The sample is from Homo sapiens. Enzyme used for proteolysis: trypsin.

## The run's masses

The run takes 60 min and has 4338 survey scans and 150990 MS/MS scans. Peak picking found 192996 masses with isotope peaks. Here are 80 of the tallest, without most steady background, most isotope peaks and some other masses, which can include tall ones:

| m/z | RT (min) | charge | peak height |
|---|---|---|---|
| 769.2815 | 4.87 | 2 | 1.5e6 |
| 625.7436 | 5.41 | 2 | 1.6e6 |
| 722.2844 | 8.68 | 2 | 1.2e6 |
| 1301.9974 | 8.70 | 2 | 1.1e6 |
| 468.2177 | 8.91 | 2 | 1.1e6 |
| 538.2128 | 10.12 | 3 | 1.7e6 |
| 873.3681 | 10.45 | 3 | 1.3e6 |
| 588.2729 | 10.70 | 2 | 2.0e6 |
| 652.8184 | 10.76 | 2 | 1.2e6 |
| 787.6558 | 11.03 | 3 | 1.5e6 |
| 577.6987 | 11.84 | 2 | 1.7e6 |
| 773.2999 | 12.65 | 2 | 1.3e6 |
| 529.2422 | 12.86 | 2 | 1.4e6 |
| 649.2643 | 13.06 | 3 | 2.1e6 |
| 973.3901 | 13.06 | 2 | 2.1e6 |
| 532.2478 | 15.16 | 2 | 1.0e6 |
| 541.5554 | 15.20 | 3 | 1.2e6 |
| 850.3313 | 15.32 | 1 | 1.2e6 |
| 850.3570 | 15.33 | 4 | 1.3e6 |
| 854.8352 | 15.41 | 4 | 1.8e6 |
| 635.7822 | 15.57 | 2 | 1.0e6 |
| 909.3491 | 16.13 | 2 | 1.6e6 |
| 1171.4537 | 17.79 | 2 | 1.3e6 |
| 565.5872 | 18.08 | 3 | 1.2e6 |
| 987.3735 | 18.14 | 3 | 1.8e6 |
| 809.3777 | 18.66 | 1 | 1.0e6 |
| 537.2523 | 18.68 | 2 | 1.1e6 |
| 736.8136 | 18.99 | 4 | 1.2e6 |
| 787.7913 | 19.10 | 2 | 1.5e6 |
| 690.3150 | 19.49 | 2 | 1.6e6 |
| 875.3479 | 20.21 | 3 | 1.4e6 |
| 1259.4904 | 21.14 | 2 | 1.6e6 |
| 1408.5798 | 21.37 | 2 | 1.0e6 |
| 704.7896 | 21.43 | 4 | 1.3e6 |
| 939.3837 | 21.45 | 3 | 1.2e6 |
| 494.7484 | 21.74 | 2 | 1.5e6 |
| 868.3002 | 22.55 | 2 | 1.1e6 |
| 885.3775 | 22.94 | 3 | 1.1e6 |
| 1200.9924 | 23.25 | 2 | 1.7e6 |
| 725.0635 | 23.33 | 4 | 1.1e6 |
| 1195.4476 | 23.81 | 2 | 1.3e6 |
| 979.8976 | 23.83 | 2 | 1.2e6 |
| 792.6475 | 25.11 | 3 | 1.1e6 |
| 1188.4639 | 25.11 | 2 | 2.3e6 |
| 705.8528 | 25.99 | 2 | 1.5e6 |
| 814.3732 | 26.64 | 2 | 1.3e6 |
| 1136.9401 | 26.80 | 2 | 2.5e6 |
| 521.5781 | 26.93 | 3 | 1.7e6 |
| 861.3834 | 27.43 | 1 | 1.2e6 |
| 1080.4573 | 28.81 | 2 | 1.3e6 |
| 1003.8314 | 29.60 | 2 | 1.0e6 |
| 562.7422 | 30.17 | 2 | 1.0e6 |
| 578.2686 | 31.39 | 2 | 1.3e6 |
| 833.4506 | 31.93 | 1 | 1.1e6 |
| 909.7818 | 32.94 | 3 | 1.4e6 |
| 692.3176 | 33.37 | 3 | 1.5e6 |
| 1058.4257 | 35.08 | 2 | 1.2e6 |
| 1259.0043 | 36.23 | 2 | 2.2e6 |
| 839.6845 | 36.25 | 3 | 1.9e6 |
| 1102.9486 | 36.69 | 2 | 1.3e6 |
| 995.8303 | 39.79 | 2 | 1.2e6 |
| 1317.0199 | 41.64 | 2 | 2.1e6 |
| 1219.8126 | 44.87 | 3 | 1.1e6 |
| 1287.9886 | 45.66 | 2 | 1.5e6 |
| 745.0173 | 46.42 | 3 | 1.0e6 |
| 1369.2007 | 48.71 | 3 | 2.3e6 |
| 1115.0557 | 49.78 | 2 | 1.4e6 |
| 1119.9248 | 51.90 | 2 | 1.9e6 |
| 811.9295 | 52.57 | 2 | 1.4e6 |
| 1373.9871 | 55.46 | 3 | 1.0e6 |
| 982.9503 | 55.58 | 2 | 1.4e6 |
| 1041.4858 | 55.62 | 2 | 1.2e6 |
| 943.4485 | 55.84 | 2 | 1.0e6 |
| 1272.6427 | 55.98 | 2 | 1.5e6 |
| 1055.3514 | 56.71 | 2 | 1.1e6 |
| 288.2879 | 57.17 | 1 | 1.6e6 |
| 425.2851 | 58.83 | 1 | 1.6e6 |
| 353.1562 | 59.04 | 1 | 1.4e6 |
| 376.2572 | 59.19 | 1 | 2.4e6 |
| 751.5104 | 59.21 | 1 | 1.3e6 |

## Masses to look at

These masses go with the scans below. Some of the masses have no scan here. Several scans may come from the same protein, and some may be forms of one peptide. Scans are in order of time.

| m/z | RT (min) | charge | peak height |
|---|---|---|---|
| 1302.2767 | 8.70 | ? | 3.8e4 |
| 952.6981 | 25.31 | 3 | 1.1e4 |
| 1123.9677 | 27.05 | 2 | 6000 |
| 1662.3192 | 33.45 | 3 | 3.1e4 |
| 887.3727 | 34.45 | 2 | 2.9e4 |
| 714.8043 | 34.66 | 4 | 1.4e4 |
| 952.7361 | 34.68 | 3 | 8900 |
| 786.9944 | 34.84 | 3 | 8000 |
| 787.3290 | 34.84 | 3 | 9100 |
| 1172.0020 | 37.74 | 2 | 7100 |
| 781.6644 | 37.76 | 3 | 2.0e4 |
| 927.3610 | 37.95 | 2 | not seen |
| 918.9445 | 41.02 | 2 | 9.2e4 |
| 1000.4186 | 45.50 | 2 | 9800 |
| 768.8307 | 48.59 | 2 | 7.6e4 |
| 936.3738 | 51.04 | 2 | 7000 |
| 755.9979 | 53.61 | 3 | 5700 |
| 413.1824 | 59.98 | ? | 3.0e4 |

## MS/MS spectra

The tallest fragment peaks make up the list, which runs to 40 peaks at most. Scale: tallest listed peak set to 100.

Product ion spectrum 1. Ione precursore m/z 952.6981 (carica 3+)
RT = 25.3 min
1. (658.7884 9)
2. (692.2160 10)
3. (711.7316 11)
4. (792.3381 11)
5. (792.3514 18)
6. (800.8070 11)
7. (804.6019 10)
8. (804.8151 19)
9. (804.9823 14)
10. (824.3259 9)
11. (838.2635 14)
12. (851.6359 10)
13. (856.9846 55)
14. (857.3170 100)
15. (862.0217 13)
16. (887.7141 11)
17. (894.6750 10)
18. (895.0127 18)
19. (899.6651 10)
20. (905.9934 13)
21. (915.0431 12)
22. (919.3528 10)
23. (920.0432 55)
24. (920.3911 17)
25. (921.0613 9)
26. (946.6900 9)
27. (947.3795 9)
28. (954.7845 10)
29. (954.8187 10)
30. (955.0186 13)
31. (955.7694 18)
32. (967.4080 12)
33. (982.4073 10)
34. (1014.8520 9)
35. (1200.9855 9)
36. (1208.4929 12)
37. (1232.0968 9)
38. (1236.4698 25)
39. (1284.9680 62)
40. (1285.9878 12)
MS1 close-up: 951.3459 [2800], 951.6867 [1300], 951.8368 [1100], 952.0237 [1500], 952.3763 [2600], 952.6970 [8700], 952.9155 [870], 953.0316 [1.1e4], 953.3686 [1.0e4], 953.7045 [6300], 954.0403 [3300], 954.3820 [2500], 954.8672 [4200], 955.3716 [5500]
Ion assignments: 692.2160: y10++ | 856.9846: y20+++ | 857.3170: y20+++ iso1 | 894.6750: y21+++ | 895.0127: y21+++ iso1 | 920.0432: p-H3PO4+++ | 920.3911: y7 | 946.6900: p-H2O+++ | 1236.4698: y19++ | 1284.9680: y20++
First choice: SSLPVTEDEKEEES[Phospho]S[Phospho]EEEDEDKR
Certainty: 35%
Next best: SSLPVT[Phospho]EDEKEEES[Phospho]SEEEDEDKR 10%; SSLPVT[Phospho]EDEKEEESS[Phospho]EEEDEDKR 5%; anything else 50%
The doubt is over which residue is modified.
Source protein: AT-rich interactive domain-containing protein 4A (ARID4A, P29374), if the peptide is right

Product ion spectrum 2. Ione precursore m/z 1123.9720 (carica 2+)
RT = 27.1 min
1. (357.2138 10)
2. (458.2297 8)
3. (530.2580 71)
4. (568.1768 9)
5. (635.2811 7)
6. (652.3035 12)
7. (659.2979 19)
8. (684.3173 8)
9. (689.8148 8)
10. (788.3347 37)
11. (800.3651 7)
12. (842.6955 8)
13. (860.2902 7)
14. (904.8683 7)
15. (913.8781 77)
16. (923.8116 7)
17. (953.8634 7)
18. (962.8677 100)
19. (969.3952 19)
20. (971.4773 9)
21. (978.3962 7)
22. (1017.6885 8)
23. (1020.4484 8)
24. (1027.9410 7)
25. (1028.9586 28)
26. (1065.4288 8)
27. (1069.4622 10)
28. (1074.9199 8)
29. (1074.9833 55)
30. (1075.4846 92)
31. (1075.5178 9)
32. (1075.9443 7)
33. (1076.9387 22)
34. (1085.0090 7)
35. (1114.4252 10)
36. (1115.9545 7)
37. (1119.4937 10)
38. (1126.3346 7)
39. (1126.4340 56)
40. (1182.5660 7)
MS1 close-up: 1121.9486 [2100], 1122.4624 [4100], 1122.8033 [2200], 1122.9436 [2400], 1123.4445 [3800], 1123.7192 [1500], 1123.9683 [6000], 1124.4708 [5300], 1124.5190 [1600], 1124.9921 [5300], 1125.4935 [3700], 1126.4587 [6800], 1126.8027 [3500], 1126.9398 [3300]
Ion assignments: 357.2138: b3 | 635.2811: y5-NH3 | 652.3035: y5 | 800.3651: b8 | 1065.4288: y19-H2O++ | 1074.9833: p-H3PO4++ | 1075.4846: p-H3PO4++ iso1 | 1119.4937: b11-H2O
First choice: VEKEEAGGGIS[Phospho]EEEAAQYDR
Certainty: 60%
Next best: anything else 40%
Source protein: SUMO-activating enzyme subunit 1 (SAE1, Q9UBE0), if the peptide is right

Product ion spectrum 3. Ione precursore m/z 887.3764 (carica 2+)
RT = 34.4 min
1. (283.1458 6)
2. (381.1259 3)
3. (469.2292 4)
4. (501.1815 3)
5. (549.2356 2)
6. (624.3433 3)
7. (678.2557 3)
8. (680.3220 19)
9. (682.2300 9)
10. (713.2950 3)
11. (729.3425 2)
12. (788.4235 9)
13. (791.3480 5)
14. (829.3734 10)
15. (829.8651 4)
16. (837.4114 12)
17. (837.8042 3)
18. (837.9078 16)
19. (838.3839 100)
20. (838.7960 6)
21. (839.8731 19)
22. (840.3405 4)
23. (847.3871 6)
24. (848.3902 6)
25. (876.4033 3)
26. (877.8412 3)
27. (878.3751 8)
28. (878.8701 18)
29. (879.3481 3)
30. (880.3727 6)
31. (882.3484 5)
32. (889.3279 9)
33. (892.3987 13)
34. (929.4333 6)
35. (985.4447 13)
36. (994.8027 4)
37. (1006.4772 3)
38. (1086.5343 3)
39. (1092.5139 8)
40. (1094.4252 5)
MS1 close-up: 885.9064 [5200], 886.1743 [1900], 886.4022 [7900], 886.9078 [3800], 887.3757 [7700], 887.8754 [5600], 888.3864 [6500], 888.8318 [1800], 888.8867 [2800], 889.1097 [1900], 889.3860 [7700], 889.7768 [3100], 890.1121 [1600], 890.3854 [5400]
Ion assignments: 283.1458: b3-H3PO4 | 381.1259: b3 | 469.2292: b4-H3PO4 | 680.3220: y6 | 682.2300: b5 | 838.3839: p-H3PO4++ | 878.3751: p-H2O++ | 878.8701: p-NH3++ | 882.3484: b7 | 892.3987: y8 | 1092.5139: y10 | 1094.4252: b9
First choice: RGS[Phospho]WDSLPDTSTTDR
Certainty: 90%
Source protein: Leucine rich adaptor protein 1 (LURAP1, Q96LR2)

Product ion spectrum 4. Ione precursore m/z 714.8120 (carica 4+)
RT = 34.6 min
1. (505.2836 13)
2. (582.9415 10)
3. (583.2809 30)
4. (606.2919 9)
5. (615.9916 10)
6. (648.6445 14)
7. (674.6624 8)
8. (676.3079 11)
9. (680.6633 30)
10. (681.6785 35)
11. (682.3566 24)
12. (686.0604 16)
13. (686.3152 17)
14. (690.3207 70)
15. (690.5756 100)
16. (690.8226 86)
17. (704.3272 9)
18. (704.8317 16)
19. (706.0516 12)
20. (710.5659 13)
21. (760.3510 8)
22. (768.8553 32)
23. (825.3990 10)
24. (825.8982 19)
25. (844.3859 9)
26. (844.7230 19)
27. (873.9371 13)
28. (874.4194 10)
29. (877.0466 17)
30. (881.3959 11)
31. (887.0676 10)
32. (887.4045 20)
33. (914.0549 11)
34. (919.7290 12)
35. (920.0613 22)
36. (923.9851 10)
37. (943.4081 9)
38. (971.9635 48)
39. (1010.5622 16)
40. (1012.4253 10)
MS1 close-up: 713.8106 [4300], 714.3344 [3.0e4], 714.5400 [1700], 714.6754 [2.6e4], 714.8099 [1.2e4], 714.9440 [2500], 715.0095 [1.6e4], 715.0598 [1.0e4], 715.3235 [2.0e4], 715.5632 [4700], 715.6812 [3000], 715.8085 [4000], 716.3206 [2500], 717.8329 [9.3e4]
Ion assignments: 583.2809: y9++ | 676.3079: b12-H3PO4++ | 690.3207: p-H3PO4++++ | 690.5756: p-H3PO4++++ iso1 | 690.8226: p-H3PO4++++ iso2 | 704.3272: y11++ | 710.5659: p-NH3++++ | 760.3510: y12-NH3++ | 768.8553: y12++ | 825.3990: y13++ | 825.8982: y13++ iso1 | 873.9371: y14++ | 877.0466: y21+++ | 919.7290: y22+++ | 920.0613: y22+++ iso1 | 943.4081: b8 | 1012.4253: b9-H3PO4
First choice: VQEREN[Deamidated]GES[Phospho]PLELEQLDQHHEMK
Certainty: 45%
Next best: VQ[Deamidated]ERENGES[Phospho]PLELEQLDQHHEMK 5%; anything else 50%
Source protein: FYVE, RhoGEF and PH domain-containing protein 4 (FGD4, Q96M96), if the peptide is right

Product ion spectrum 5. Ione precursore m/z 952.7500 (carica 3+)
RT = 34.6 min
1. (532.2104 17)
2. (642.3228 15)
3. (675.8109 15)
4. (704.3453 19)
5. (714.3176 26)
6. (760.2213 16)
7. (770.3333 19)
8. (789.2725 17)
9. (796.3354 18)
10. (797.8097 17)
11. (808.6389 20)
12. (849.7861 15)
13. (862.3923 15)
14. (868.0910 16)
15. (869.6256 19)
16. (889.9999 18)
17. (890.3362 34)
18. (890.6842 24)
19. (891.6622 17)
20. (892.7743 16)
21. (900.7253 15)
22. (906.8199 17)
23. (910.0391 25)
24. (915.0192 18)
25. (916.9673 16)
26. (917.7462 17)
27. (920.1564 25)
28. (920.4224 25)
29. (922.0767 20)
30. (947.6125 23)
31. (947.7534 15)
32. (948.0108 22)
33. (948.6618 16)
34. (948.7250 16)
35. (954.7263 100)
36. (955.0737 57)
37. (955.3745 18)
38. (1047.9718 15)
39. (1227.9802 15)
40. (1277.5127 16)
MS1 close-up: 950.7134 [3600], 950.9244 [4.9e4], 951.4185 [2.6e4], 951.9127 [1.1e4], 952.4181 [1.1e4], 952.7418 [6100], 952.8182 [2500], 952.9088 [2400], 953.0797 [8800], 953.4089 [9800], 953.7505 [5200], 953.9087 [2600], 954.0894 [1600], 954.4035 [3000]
Ion assignments: 642.3228: b5 | 704.3453: y11++
First choice: VQEREN[Deamidated]GES[Phospho]PLELEQLDQHHEMK
Certainty: 30%
Next best: VQERENGES[Phospho]PLELEQLDQHHEMK selected as M+1 15%; anything else 55%
The 1 Da shift has two readings: isotope or deamidation.
Source protein: FYVE, RhoGEF and PH domain-containing protein 4 (FGD4, Q96M96), if the peptide is right

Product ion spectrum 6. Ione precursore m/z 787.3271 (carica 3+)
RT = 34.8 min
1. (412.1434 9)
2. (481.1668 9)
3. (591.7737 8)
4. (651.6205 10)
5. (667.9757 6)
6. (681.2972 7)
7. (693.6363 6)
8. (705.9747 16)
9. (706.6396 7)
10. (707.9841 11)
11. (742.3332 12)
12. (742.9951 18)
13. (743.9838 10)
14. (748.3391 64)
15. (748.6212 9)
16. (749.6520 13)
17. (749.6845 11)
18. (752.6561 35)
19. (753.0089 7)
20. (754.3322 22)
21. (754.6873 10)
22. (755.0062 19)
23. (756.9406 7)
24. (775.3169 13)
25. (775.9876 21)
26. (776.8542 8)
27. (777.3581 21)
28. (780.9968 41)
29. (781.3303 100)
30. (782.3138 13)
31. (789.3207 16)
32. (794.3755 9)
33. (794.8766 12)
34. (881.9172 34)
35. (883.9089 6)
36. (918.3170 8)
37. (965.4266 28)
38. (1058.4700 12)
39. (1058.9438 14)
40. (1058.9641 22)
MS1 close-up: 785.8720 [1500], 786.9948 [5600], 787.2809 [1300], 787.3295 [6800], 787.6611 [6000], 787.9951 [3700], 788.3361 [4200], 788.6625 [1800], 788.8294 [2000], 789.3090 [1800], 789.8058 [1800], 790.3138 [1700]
Ion assignments: 412.1434: b4-H2O | 705.9747: y17+++ | 743.9838: y18+++ | 754.3322: p-H3PO4+++ | 776.8542: y12++ | 777.3581: y12++ iso1 | 780.9968: p-H2O+++ | 781.3303: p-NH3+++ | 881.9172: y14++ | 918.3170: b8-H2O | 965.4266: y15++ | 1058.4700: y17++ | 1058.9641: y17++ iso1
First choice: ENGES[Phospho]PLELEQLDQHHEM[Oxidation]K selected as M+1
Certainty: 25%
Next best: EN[Deamidated]GES[Phospho]PLELEQLDQHHEM[Oxidation]K 20%; anything else 55%
The 1 Da shift has two readings: isotope or deamidation.
Source protein: FYVE, RhoGEF and PH domain-containing protein 4 (FGD4, Q96M96), if the peptide is right

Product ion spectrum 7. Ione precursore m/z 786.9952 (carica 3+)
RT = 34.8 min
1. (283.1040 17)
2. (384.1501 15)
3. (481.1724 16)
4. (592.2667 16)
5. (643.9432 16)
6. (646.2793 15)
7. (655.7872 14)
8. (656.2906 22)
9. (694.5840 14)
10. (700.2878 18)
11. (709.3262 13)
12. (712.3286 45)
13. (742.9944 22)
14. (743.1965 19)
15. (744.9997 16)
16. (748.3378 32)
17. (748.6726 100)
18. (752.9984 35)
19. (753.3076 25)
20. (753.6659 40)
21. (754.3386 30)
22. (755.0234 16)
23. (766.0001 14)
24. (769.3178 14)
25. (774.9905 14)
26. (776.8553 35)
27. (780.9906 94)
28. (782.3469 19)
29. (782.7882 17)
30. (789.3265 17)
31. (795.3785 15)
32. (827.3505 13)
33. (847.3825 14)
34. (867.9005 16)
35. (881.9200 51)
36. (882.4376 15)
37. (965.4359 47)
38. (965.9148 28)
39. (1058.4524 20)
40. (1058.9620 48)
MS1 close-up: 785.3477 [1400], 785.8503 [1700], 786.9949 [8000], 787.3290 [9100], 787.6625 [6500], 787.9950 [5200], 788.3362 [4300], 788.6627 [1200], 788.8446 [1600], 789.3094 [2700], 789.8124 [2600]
Ion assignments: 283.1040: b3-H2O | 655.7872: y10++ | 656.2906: y10++ iso1 | 709.3262: b7-H3PO4 | 712.3286: y11++ | 754.3386: p-H3PO4+++ | 776.8553: y12++ | 780.9906: p-H2O+++ | 881.9200: y14++ | 965.4359: y15++ | 1058.4524: y17++ | 1058.9620: y17++ iso1
First choice: ENGES[Phospho]PLELEQLDQHHEM[Oxidation]K
Certainty: 90%
Source protein: FYVE, RhoGEF and PH domain-containing protein 4 (FGD4, Q96M96)

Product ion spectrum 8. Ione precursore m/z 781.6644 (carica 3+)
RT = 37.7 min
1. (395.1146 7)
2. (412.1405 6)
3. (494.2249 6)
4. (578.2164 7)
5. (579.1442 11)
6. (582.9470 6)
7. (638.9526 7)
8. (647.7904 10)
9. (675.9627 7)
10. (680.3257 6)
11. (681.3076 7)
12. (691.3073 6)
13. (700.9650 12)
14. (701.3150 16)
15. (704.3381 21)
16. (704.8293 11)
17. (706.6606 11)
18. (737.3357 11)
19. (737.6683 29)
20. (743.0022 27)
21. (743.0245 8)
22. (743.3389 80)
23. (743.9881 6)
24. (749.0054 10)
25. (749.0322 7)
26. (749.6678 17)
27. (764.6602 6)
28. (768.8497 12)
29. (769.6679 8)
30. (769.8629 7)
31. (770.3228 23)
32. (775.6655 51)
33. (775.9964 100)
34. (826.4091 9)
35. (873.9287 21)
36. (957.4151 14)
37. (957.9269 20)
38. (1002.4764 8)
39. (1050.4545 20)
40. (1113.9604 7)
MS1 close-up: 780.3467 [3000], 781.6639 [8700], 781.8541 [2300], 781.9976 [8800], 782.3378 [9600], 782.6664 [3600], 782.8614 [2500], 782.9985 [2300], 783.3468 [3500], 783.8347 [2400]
Against scan 7, the neutral mass is about 15.99 Da lighter. Shifted by that mass, divided by the ion's charge: scan 7's y10++ to 647.7904, y11++ to 704.3381, y12++ to 768.8497, y14++ to 873.9287, y17++ to 1050.4545.
Ion assignments: 412.1405: b4-H2O | 579.1442: b5-H2O | 647.7904: y10++ | 681.3076: y5 | 704.3381: y11++ | 749.0054: p-H3PO4+++ | 768.8497: y12++ | 775.6655: p-H2O+++ | 775.9964: p-NH3+++ | 873.9287: y14++ | 957.4151: y15++ | 1050.4545: y17++
First choice: ENGES[Phospho]PLELEQLDQHHEMK
Certainty: 90%
Source protein: FYVE, RhoGEF and PH domain-containing protein 4 (FGD4, Q96M96)

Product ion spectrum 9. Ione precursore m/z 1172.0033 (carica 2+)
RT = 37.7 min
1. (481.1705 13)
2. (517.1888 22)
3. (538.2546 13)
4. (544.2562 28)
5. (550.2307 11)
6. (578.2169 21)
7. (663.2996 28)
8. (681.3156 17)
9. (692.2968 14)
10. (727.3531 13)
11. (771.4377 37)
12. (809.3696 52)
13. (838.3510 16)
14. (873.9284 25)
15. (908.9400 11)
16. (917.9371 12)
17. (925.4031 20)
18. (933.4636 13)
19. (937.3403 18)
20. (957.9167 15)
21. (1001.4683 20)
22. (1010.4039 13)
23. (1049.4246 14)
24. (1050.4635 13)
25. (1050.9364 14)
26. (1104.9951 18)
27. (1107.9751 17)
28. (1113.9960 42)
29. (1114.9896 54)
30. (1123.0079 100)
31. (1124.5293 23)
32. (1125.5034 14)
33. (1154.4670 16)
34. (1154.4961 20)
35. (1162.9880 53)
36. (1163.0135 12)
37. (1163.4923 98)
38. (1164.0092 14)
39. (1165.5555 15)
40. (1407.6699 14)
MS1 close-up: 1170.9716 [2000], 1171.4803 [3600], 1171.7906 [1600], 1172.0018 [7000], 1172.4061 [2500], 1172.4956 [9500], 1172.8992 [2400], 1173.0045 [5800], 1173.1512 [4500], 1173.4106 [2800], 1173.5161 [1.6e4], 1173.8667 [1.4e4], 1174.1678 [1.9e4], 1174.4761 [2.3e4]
Same neutral mass as scan 8, in a different charge state and at about the same time. Shared peaks include scan 8's y5, y14++ and y17++.
Ion assignments: 544.2562: y4 | 663.2996: y5-H2O | 681.3156: y5 | 809.3696: y6 | 838.3510: b8-H3PO4 | 873.9284: y14++ | 1001.4683: y17-H3PO4++ | 1049.4246: b9 | 1050.4635: y17++ | 1123.0079: p-H3PO4++ | 1162.9880: p-H2O++ | 1163.4923: p-NH3++ | 1165.5555: y9 | 1407.6699: y11
First choice: ENGES[Phospho]PLELEQLDQHHEMK
Certainty: 90%
Source protein: FYVE, RhoGEF and PH domain-containing protein 4 (FGD4, Q96M96)

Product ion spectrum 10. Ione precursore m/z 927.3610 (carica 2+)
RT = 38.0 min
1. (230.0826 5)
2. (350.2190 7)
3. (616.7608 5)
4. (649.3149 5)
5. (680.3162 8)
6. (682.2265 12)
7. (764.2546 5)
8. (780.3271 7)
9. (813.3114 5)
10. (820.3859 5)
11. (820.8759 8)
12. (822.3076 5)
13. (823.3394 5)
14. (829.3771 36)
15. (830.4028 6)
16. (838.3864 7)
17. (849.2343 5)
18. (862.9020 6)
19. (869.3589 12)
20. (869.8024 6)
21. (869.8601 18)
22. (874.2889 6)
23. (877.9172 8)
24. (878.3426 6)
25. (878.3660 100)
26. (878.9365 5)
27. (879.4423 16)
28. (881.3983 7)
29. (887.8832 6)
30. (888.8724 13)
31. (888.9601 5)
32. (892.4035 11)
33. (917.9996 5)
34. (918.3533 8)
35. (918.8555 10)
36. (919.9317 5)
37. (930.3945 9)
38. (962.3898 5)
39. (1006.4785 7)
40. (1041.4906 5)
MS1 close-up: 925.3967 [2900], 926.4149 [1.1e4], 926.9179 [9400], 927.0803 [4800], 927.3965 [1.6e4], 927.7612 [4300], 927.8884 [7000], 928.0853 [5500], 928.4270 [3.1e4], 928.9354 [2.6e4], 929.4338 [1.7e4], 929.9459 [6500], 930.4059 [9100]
Relative to scan 3, this peptide measures about 79.97 Da heavier. Recurring here: scan 3's b5, y6 and y8.
Ion assignments: 680.3162: y6 | 682.2265: b5 | 849.2343: b6 | 878.3660: p-H3PO4++ | 892.4035: y8 | 918.3533: p-H2O++ | 918.8555: p-NH3++
First choice: RGS[Phospho]WDS[Phospho]LPDTSTTDR
Certainty: 90%
Source protein: Leucine rich adaptor protein 1 (LURAP1, Q96LR2)

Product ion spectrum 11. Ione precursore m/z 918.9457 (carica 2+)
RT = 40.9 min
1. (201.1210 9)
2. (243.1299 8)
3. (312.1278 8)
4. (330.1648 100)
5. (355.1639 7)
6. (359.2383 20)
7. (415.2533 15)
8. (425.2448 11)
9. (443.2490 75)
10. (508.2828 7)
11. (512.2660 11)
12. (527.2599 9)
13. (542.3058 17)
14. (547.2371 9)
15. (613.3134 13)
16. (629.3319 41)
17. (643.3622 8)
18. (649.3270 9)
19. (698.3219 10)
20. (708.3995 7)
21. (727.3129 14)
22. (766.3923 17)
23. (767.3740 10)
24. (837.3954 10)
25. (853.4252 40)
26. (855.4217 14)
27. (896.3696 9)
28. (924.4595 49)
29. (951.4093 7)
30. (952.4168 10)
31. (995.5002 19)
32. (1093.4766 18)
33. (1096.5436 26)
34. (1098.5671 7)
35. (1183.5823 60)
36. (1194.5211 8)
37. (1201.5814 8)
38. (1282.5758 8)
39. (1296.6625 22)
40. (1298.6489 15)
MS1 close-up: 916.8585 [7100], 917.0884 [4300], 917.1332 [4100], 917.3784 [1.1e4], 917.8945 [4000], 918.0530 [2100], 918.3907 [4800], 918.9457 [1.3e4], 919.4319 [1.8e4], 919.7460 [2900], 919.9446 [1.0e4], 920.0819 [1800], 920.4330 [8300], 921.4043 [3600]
Ion assignments: 201.1210: b2 | 312.1278: int(SHS) | 330.1648: b3 | 359.2383: y3 | 415.2533: a4 | 443.2490: b4 | 542.3058: y5-H3PO4 | 547.2371: y10++ | 629.3319: y6-H3PO4 | 643.3622: b6 | 727.3129: y6 | 766.3923: y7-H3PO4 | 853.4252: y8-H3PO4 | 924.4595: y9-H3PO4 | 951.4093: y8 | 995.5002: y10-H3PO4 | 1093.4766: y10 | 1096.5436: y11-H3PO4 | 1183.5823: y12-H3PO4 | 1194.5211: y11 | 1296.6625: y13-H3PO4
First choice: SLEIISTAASHSNS[Phospho]AIR
Certainty: 95%
Source protein: FYVE, RhoGEF and PH domain-containing protein 4 (FGD4, Q96M96)

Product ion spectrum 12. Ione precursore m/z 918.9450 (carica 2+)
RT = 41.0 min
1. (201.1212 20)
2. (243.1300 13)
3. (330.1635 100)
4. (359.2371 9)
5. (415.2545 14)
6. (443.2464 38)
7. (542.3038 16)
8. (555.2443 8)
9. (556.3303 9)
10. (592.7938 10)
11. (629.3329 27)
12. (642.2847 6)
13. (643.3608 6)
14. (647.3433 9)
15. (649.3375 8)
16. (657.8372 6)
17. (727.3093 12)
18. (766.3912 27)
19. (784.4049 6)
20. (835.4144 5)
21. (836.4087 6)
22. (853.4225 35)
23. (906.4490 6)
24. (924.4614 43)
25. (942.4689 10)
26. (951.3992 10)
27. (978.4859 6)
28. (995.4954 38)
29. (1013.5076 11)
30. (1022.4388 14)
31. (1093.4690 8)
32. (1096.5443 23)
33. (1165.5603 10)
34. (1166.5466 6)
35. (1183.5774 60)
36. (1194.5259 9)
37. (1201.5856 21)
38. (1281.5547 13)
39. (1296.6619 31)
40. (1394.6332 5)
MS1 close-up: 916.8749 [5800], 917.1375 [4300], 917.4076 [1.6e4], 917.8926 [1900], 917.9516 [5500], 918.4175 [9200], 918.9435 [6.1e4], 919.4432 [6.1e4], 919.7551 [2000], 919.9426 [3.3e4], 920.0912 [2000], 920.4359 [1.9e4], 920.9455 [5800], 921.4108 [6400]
The same precursor as scan 11 and at about the same time. Recurring here: that scan's b3, b4, b6, y3, y6, y8, y10 and y11.
Ion assignments: 201.1212: b2 | 243.1300: int(LE) | 330.1635: b3 | 359.2371: y3 | 415.2545: a4 | 443.2464: b4 | 542.3038: y5-H3PO4 | 556.3303: b5 | 629.3329: y6-H3PO4 | 643.3608: b6 | 727.3093: y6 | 766.3912: y7-H3PO4 | 853.4225: y8-H3PO4 | 924.4614: y9-H3PO4 | 951.3992: y8 | 995.4954: y10-H3PO4 | 1022.4388: y9 | 1093.4690: y10 | 1096.5443: y11-H3PO4 | 1183.5774: y12-H3PO4 | 1194.5259: y11 | 1281.5547: y12 | 1296.6619: y13-H3PO4 | 1394.6332: y13
First choice: SLEIISTAASHSNS[Phospho]AIR
Certainty: 90%
Next best: SLEIISTAASHS[Phospho]NSAIR 5%
The doubt is over which residue is modified.
Source protein: FYVE, RhoGEF and PH domain-containing protein 4 (FGD4, Q96M96)

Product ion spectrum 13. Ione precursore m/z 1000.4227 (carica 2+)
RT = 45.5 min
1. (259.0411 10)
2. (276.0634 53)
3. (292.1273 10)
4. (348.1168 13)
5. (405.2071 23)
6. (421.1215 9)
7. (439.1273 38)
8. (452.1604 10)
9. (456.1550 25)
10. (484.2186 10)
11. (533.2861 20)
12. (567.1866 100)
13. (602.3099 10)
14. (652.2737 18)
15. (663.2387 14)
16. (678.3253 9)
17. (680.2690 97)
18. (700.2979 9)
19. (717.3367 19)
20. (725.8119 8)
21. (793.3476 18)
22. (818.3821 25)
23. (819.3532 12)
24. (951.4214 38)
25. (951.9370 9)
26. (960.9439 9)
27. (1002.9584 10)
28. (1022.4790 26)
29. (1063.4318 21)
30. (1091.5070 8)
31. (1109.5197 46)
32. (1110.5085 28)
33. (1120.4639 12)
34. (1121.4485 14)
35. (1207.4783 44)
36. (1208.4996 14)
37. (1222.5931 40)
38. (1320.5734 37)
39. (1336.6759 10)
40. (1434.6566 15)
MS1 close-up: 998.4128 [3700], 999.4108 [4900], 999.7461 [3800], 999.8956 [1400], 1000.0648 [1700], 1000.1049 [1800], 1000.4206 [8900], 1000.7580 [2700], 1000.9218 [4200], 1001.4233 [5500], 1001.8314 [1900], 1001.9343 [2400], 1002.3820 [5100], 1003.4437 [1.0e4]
Ion assignments: 276.0634: b2 | 292.1273: int(YQ) | 421.1215: b3-H2O | 439.1273: b3 | 452.1604: int(C[Carbamidomethyl]YQ) | 533.2861: y4 | 567.1866: b4 | 602.3099: y5-H3PO4 | 652.2737: y11-NH3++ | 663.2387: b5-NH3 | 680.2690: b5 | 700.2979: y5 | 717.3367: y12++ | 793.3476: b6 | 818.3821: y7-H3PO4 | 951.4214: p-H3PO4++ | 1022.4790: y9-H3PO4 | 1063.4318: y8 | 1109.5197: y10-H3PO4 | 1120.4639: y9 | 1207.4783: y10 | 1222.5931: y11-H3PO4 | 1320.5734: y11
First choice: DC[Carbamidomethyl]YQIISGFTDS[Phospho]EEKK
Certainty: 98%
Source protein: FYVE, RhoGEF and PH domain-containing protein 4 (FGD4, Q96M96)

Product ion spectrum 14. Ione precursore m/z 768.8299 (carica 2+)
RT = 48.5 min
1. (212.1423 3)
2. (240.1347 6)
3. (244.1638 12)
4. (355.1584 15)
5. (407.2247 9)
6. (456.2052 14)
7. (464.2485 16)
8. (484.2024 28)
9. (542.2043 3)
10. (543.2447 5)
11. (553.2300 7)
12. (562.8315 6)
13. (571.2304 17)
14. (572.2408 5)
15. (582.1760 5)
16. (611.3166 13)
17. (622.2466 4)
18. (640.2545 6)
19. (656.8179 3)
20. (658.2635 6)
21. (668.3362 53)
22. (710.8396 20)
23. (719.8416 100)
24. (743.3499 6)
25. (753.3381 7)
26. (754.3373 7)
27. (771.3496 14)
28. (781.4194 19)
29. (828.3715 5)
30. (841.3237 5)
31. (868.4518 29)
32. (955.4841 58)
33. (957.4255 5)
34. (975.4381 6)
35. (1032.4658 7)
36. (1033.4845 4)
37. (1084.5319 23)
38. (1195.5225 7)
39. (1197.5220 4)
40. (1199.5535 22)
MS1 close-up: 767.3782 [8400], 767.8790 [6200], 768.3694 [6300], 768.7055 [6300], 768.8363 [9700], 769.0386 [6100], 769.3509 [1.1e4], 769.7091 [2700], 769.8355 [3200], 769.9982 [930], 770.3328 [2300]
Ion assignments: 240.1347: b3-H3PO4 | 244.1638: y2 | 355.1584: b4-H3PO4 | 407.2247: y3 | 464.2485: y4 | 484.2024: b5-H3PO4 | 571.2304: b6-H3PO4 | 582.1760: b5 | 611.3166: y5 | 656.8179: y12++ | 658.2635: b7-H3PO4 | 668.3362: y6 | 719.8416: p-H3PO4++ | 771.3496: b8-H3PO4 | 781.4194: y7 | 828.3715: b9-H3PO4 | 868.4518: y8 | 955.4841: y9 | 975.4381: b10-H3PO4 | 1032.4658: b11-H3PO4 | 1084.5319: y10 | 1195.5225: b12-H3PO4 | 1199.5535: y11
First choice: GS[Phospho]LDESSLGFGYPK
Certainty: 99%
Source protein: TNF receptor-associated factor 4 (TRAF4, Q9BUZ4)

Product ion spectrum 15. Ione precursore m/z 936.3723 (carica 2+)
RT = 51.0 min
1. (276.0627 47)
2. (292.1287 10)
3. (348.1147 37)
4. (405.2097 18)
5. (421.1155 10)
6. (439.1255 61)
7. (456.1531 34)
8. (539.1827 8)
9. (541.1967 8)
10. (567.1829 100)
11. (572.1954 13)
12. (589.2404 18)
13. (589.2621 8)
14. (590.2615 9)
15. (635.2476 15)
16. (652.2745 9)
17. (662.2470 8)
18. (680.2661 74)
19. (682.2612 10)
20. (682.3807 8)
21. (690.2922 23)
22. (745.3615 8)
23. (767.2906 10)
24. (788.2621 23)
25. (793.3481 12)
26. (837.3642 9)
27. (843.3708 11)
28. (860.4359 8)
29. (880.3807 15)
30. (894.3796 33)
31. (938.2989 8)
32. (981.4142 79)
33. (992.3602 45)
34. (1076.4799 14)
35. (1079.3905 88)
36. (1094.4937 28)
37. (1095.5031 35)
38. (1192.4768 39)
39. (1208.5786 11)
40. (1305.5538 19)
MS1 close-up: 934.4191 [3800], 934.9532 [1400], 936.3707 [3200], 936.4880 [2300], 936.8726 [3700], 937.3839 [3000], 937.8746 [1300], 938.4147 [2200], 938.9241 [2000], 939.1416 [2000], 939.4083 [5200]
Relative to scan 13, the neutral mass is about 128.10 Da lighter. Recurring here: scan 13's b2, b3, b4, b5 and b6. Shifted by that mass: that scan's y5 to 572.1954 (y4 here), y9 to 992.3602 (y8 here), y10 to 1079.3905 (y9 here), y11 to 1192.4768 (y10 here).
Ion assignments: 276.0627: b2 | 292.1287: int(YQ) | 405.2097: int(YQI) | 421.1155: b3-H2O | 439.1255: b3 | 567.1829: b4 | 572.1954: y4 | 589.2404: y5-H3PO4 | 652.2745: a5 | 680.2661: b5 | 690.2922: y6-H3PO4 | 788.2621: y6 | 793.3481: b6 | 837.3642: y7-H3PO4 | 880.3807: b7 | 894.3796: y8-H3PO4 | 981.4142: y9-H3PO4 | 992.3602: y8 | 1079.3905: y9 | 1094.4937: y10-H3PO4 | 1095.5031: y10-H3PO4 iso1 | 1192.4768: y10 | 1305.5538: y11
First choice: DC[Carbamidomethyl]YQIISGFTDS[Phospho]EEK
Certainty: 98%
Source protein: FYVE, RhoGEF and PH domain-containing protein 4 (FGD4, Q96M96)

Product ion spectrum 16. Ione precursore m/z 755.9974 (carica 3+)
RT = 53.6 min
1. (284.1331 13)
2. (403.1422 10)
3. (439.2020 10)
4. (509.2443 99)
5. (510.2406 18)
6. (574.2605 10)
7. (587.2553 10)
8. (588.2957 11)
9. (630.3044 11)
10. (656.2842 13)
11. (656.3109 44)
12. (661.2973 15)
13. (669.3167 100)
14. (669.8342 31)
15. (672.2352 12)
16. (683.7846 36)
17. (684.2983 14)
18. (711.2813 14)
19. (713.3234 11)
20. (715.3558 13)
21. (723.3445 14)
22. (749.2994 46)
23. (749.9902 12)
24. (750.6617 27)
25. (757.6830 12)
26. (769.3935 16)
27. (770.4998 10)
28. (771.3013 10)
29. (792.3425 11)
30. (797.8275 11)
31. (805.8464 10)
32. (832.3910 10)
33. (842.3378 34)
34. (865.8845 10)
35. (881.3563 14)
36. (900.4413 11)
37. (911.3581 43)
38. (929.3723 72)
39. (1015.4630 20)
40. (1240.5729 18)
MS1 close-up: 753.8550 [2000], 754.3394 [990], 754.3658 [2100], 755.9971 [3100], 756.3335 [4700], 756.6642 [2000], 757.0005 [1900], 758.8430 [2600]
Ion assignments: 656.3109: y5 | 683.7846: b11++ | 723.3445: p-H3PO4+++ | 749.2994: b12++ | 749.9902: p-H2O+++ | 769.3935: y6 | 805.8464: b13++ | 900.4413: y7
First choice: TYTMERC[Carbamidomethyl]HSAEMLSVS[Phospho]KR
Certainty: 35%
Next best: anything else 65%
Source protein: Serine/threonine-protein kinase PLK4 (PLK4, O00444), if the peptide is right

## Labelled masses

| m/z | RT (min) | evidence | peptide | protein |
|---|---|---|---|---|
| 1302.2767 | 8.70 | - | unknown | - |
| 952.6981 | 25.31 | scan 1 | SSLPVTEDEKEEES[Phospho]S[Phospho]EEEDEDKR (only a guess) | ARID4A, if the peptide is right |
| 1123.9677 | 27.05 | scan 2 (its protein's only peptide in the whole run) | VEKEEAGGGIS[Phospho]EEEAAQYDR (uncertain) | SAE1, if the peptide is right (rests on one peptide) |
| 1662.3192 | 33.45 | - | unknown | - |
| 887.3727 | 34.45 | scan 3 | RGS[Phospho]WDSLPDTSTTDR | LURAP1 |
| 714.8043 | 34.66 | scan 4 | VQEREN[Deamidated]GES[Phospho]PLELEQLDQHHEMK (only a guess) | FGD4, if the peptide is right |
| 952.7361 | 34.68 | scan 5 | VQEREN[Deamidated]GES[Phospho]PLELEQLDQHHEMK (only a guess) | FGD4, if the peptide is right |
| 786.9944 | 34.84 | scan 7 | ENGES[Phospho]PLELEQLDQHHEM[Oxidation]K | FGD4 |
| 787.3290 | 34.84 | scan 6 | ENGES[Phospho]PLELEQLDQHHEM[Oxidation]K selected as M+1 (only a guess) | FGD4, if the peptide is right |
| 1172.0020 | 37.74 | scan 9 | ENGES[Phospho]PLELEQLDQHHEMK | FGD4 |
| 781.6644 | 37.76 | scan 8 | ENGES[Phospho]PLELEQLDQHHEMK | FGD4 |
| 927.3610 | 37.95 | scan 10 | RGS[Phospho]WDS[Phospho]LPDTSTTDR | LURAP1 |
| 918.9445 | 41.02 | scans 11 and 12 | SLEIISTAASHSNS[Phospho]AIR | FGD4 |
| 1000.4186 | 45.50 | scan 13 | DC[Carbamidomethyl]YQIISGFTDS[Phospho]EEKK | FGD4 |
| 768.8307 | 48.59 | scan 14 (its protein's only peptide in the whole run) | GS[Phospho]LDESSLGFGYPK | TRAF4 (rests on one peptide) |
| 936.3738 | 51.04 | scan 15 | DC[Carbamidomethyl]YQIISGFTDS[Phospho]EEK | FGD4 |
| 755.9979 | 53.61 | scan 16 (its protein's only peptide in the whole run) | TYTMERC[Carbamidomethyl]HSAEMLSVS[Phospho]KR (only a guess) | PLK4, if the peptide is right (rests on one peptide) |
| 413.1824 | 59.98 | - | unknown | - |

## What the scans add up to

- Scans 7, 8, 9, 11, 12, 13 and 15: 4 peptides of FYVE, RhoGEF and PH domain-containing protein 4 (FGD4, Q96M96). These scans cover residues 182-200, 379-395 and 613-628 of its 766 residues. Scans 4, 5 and 6 may belong here too.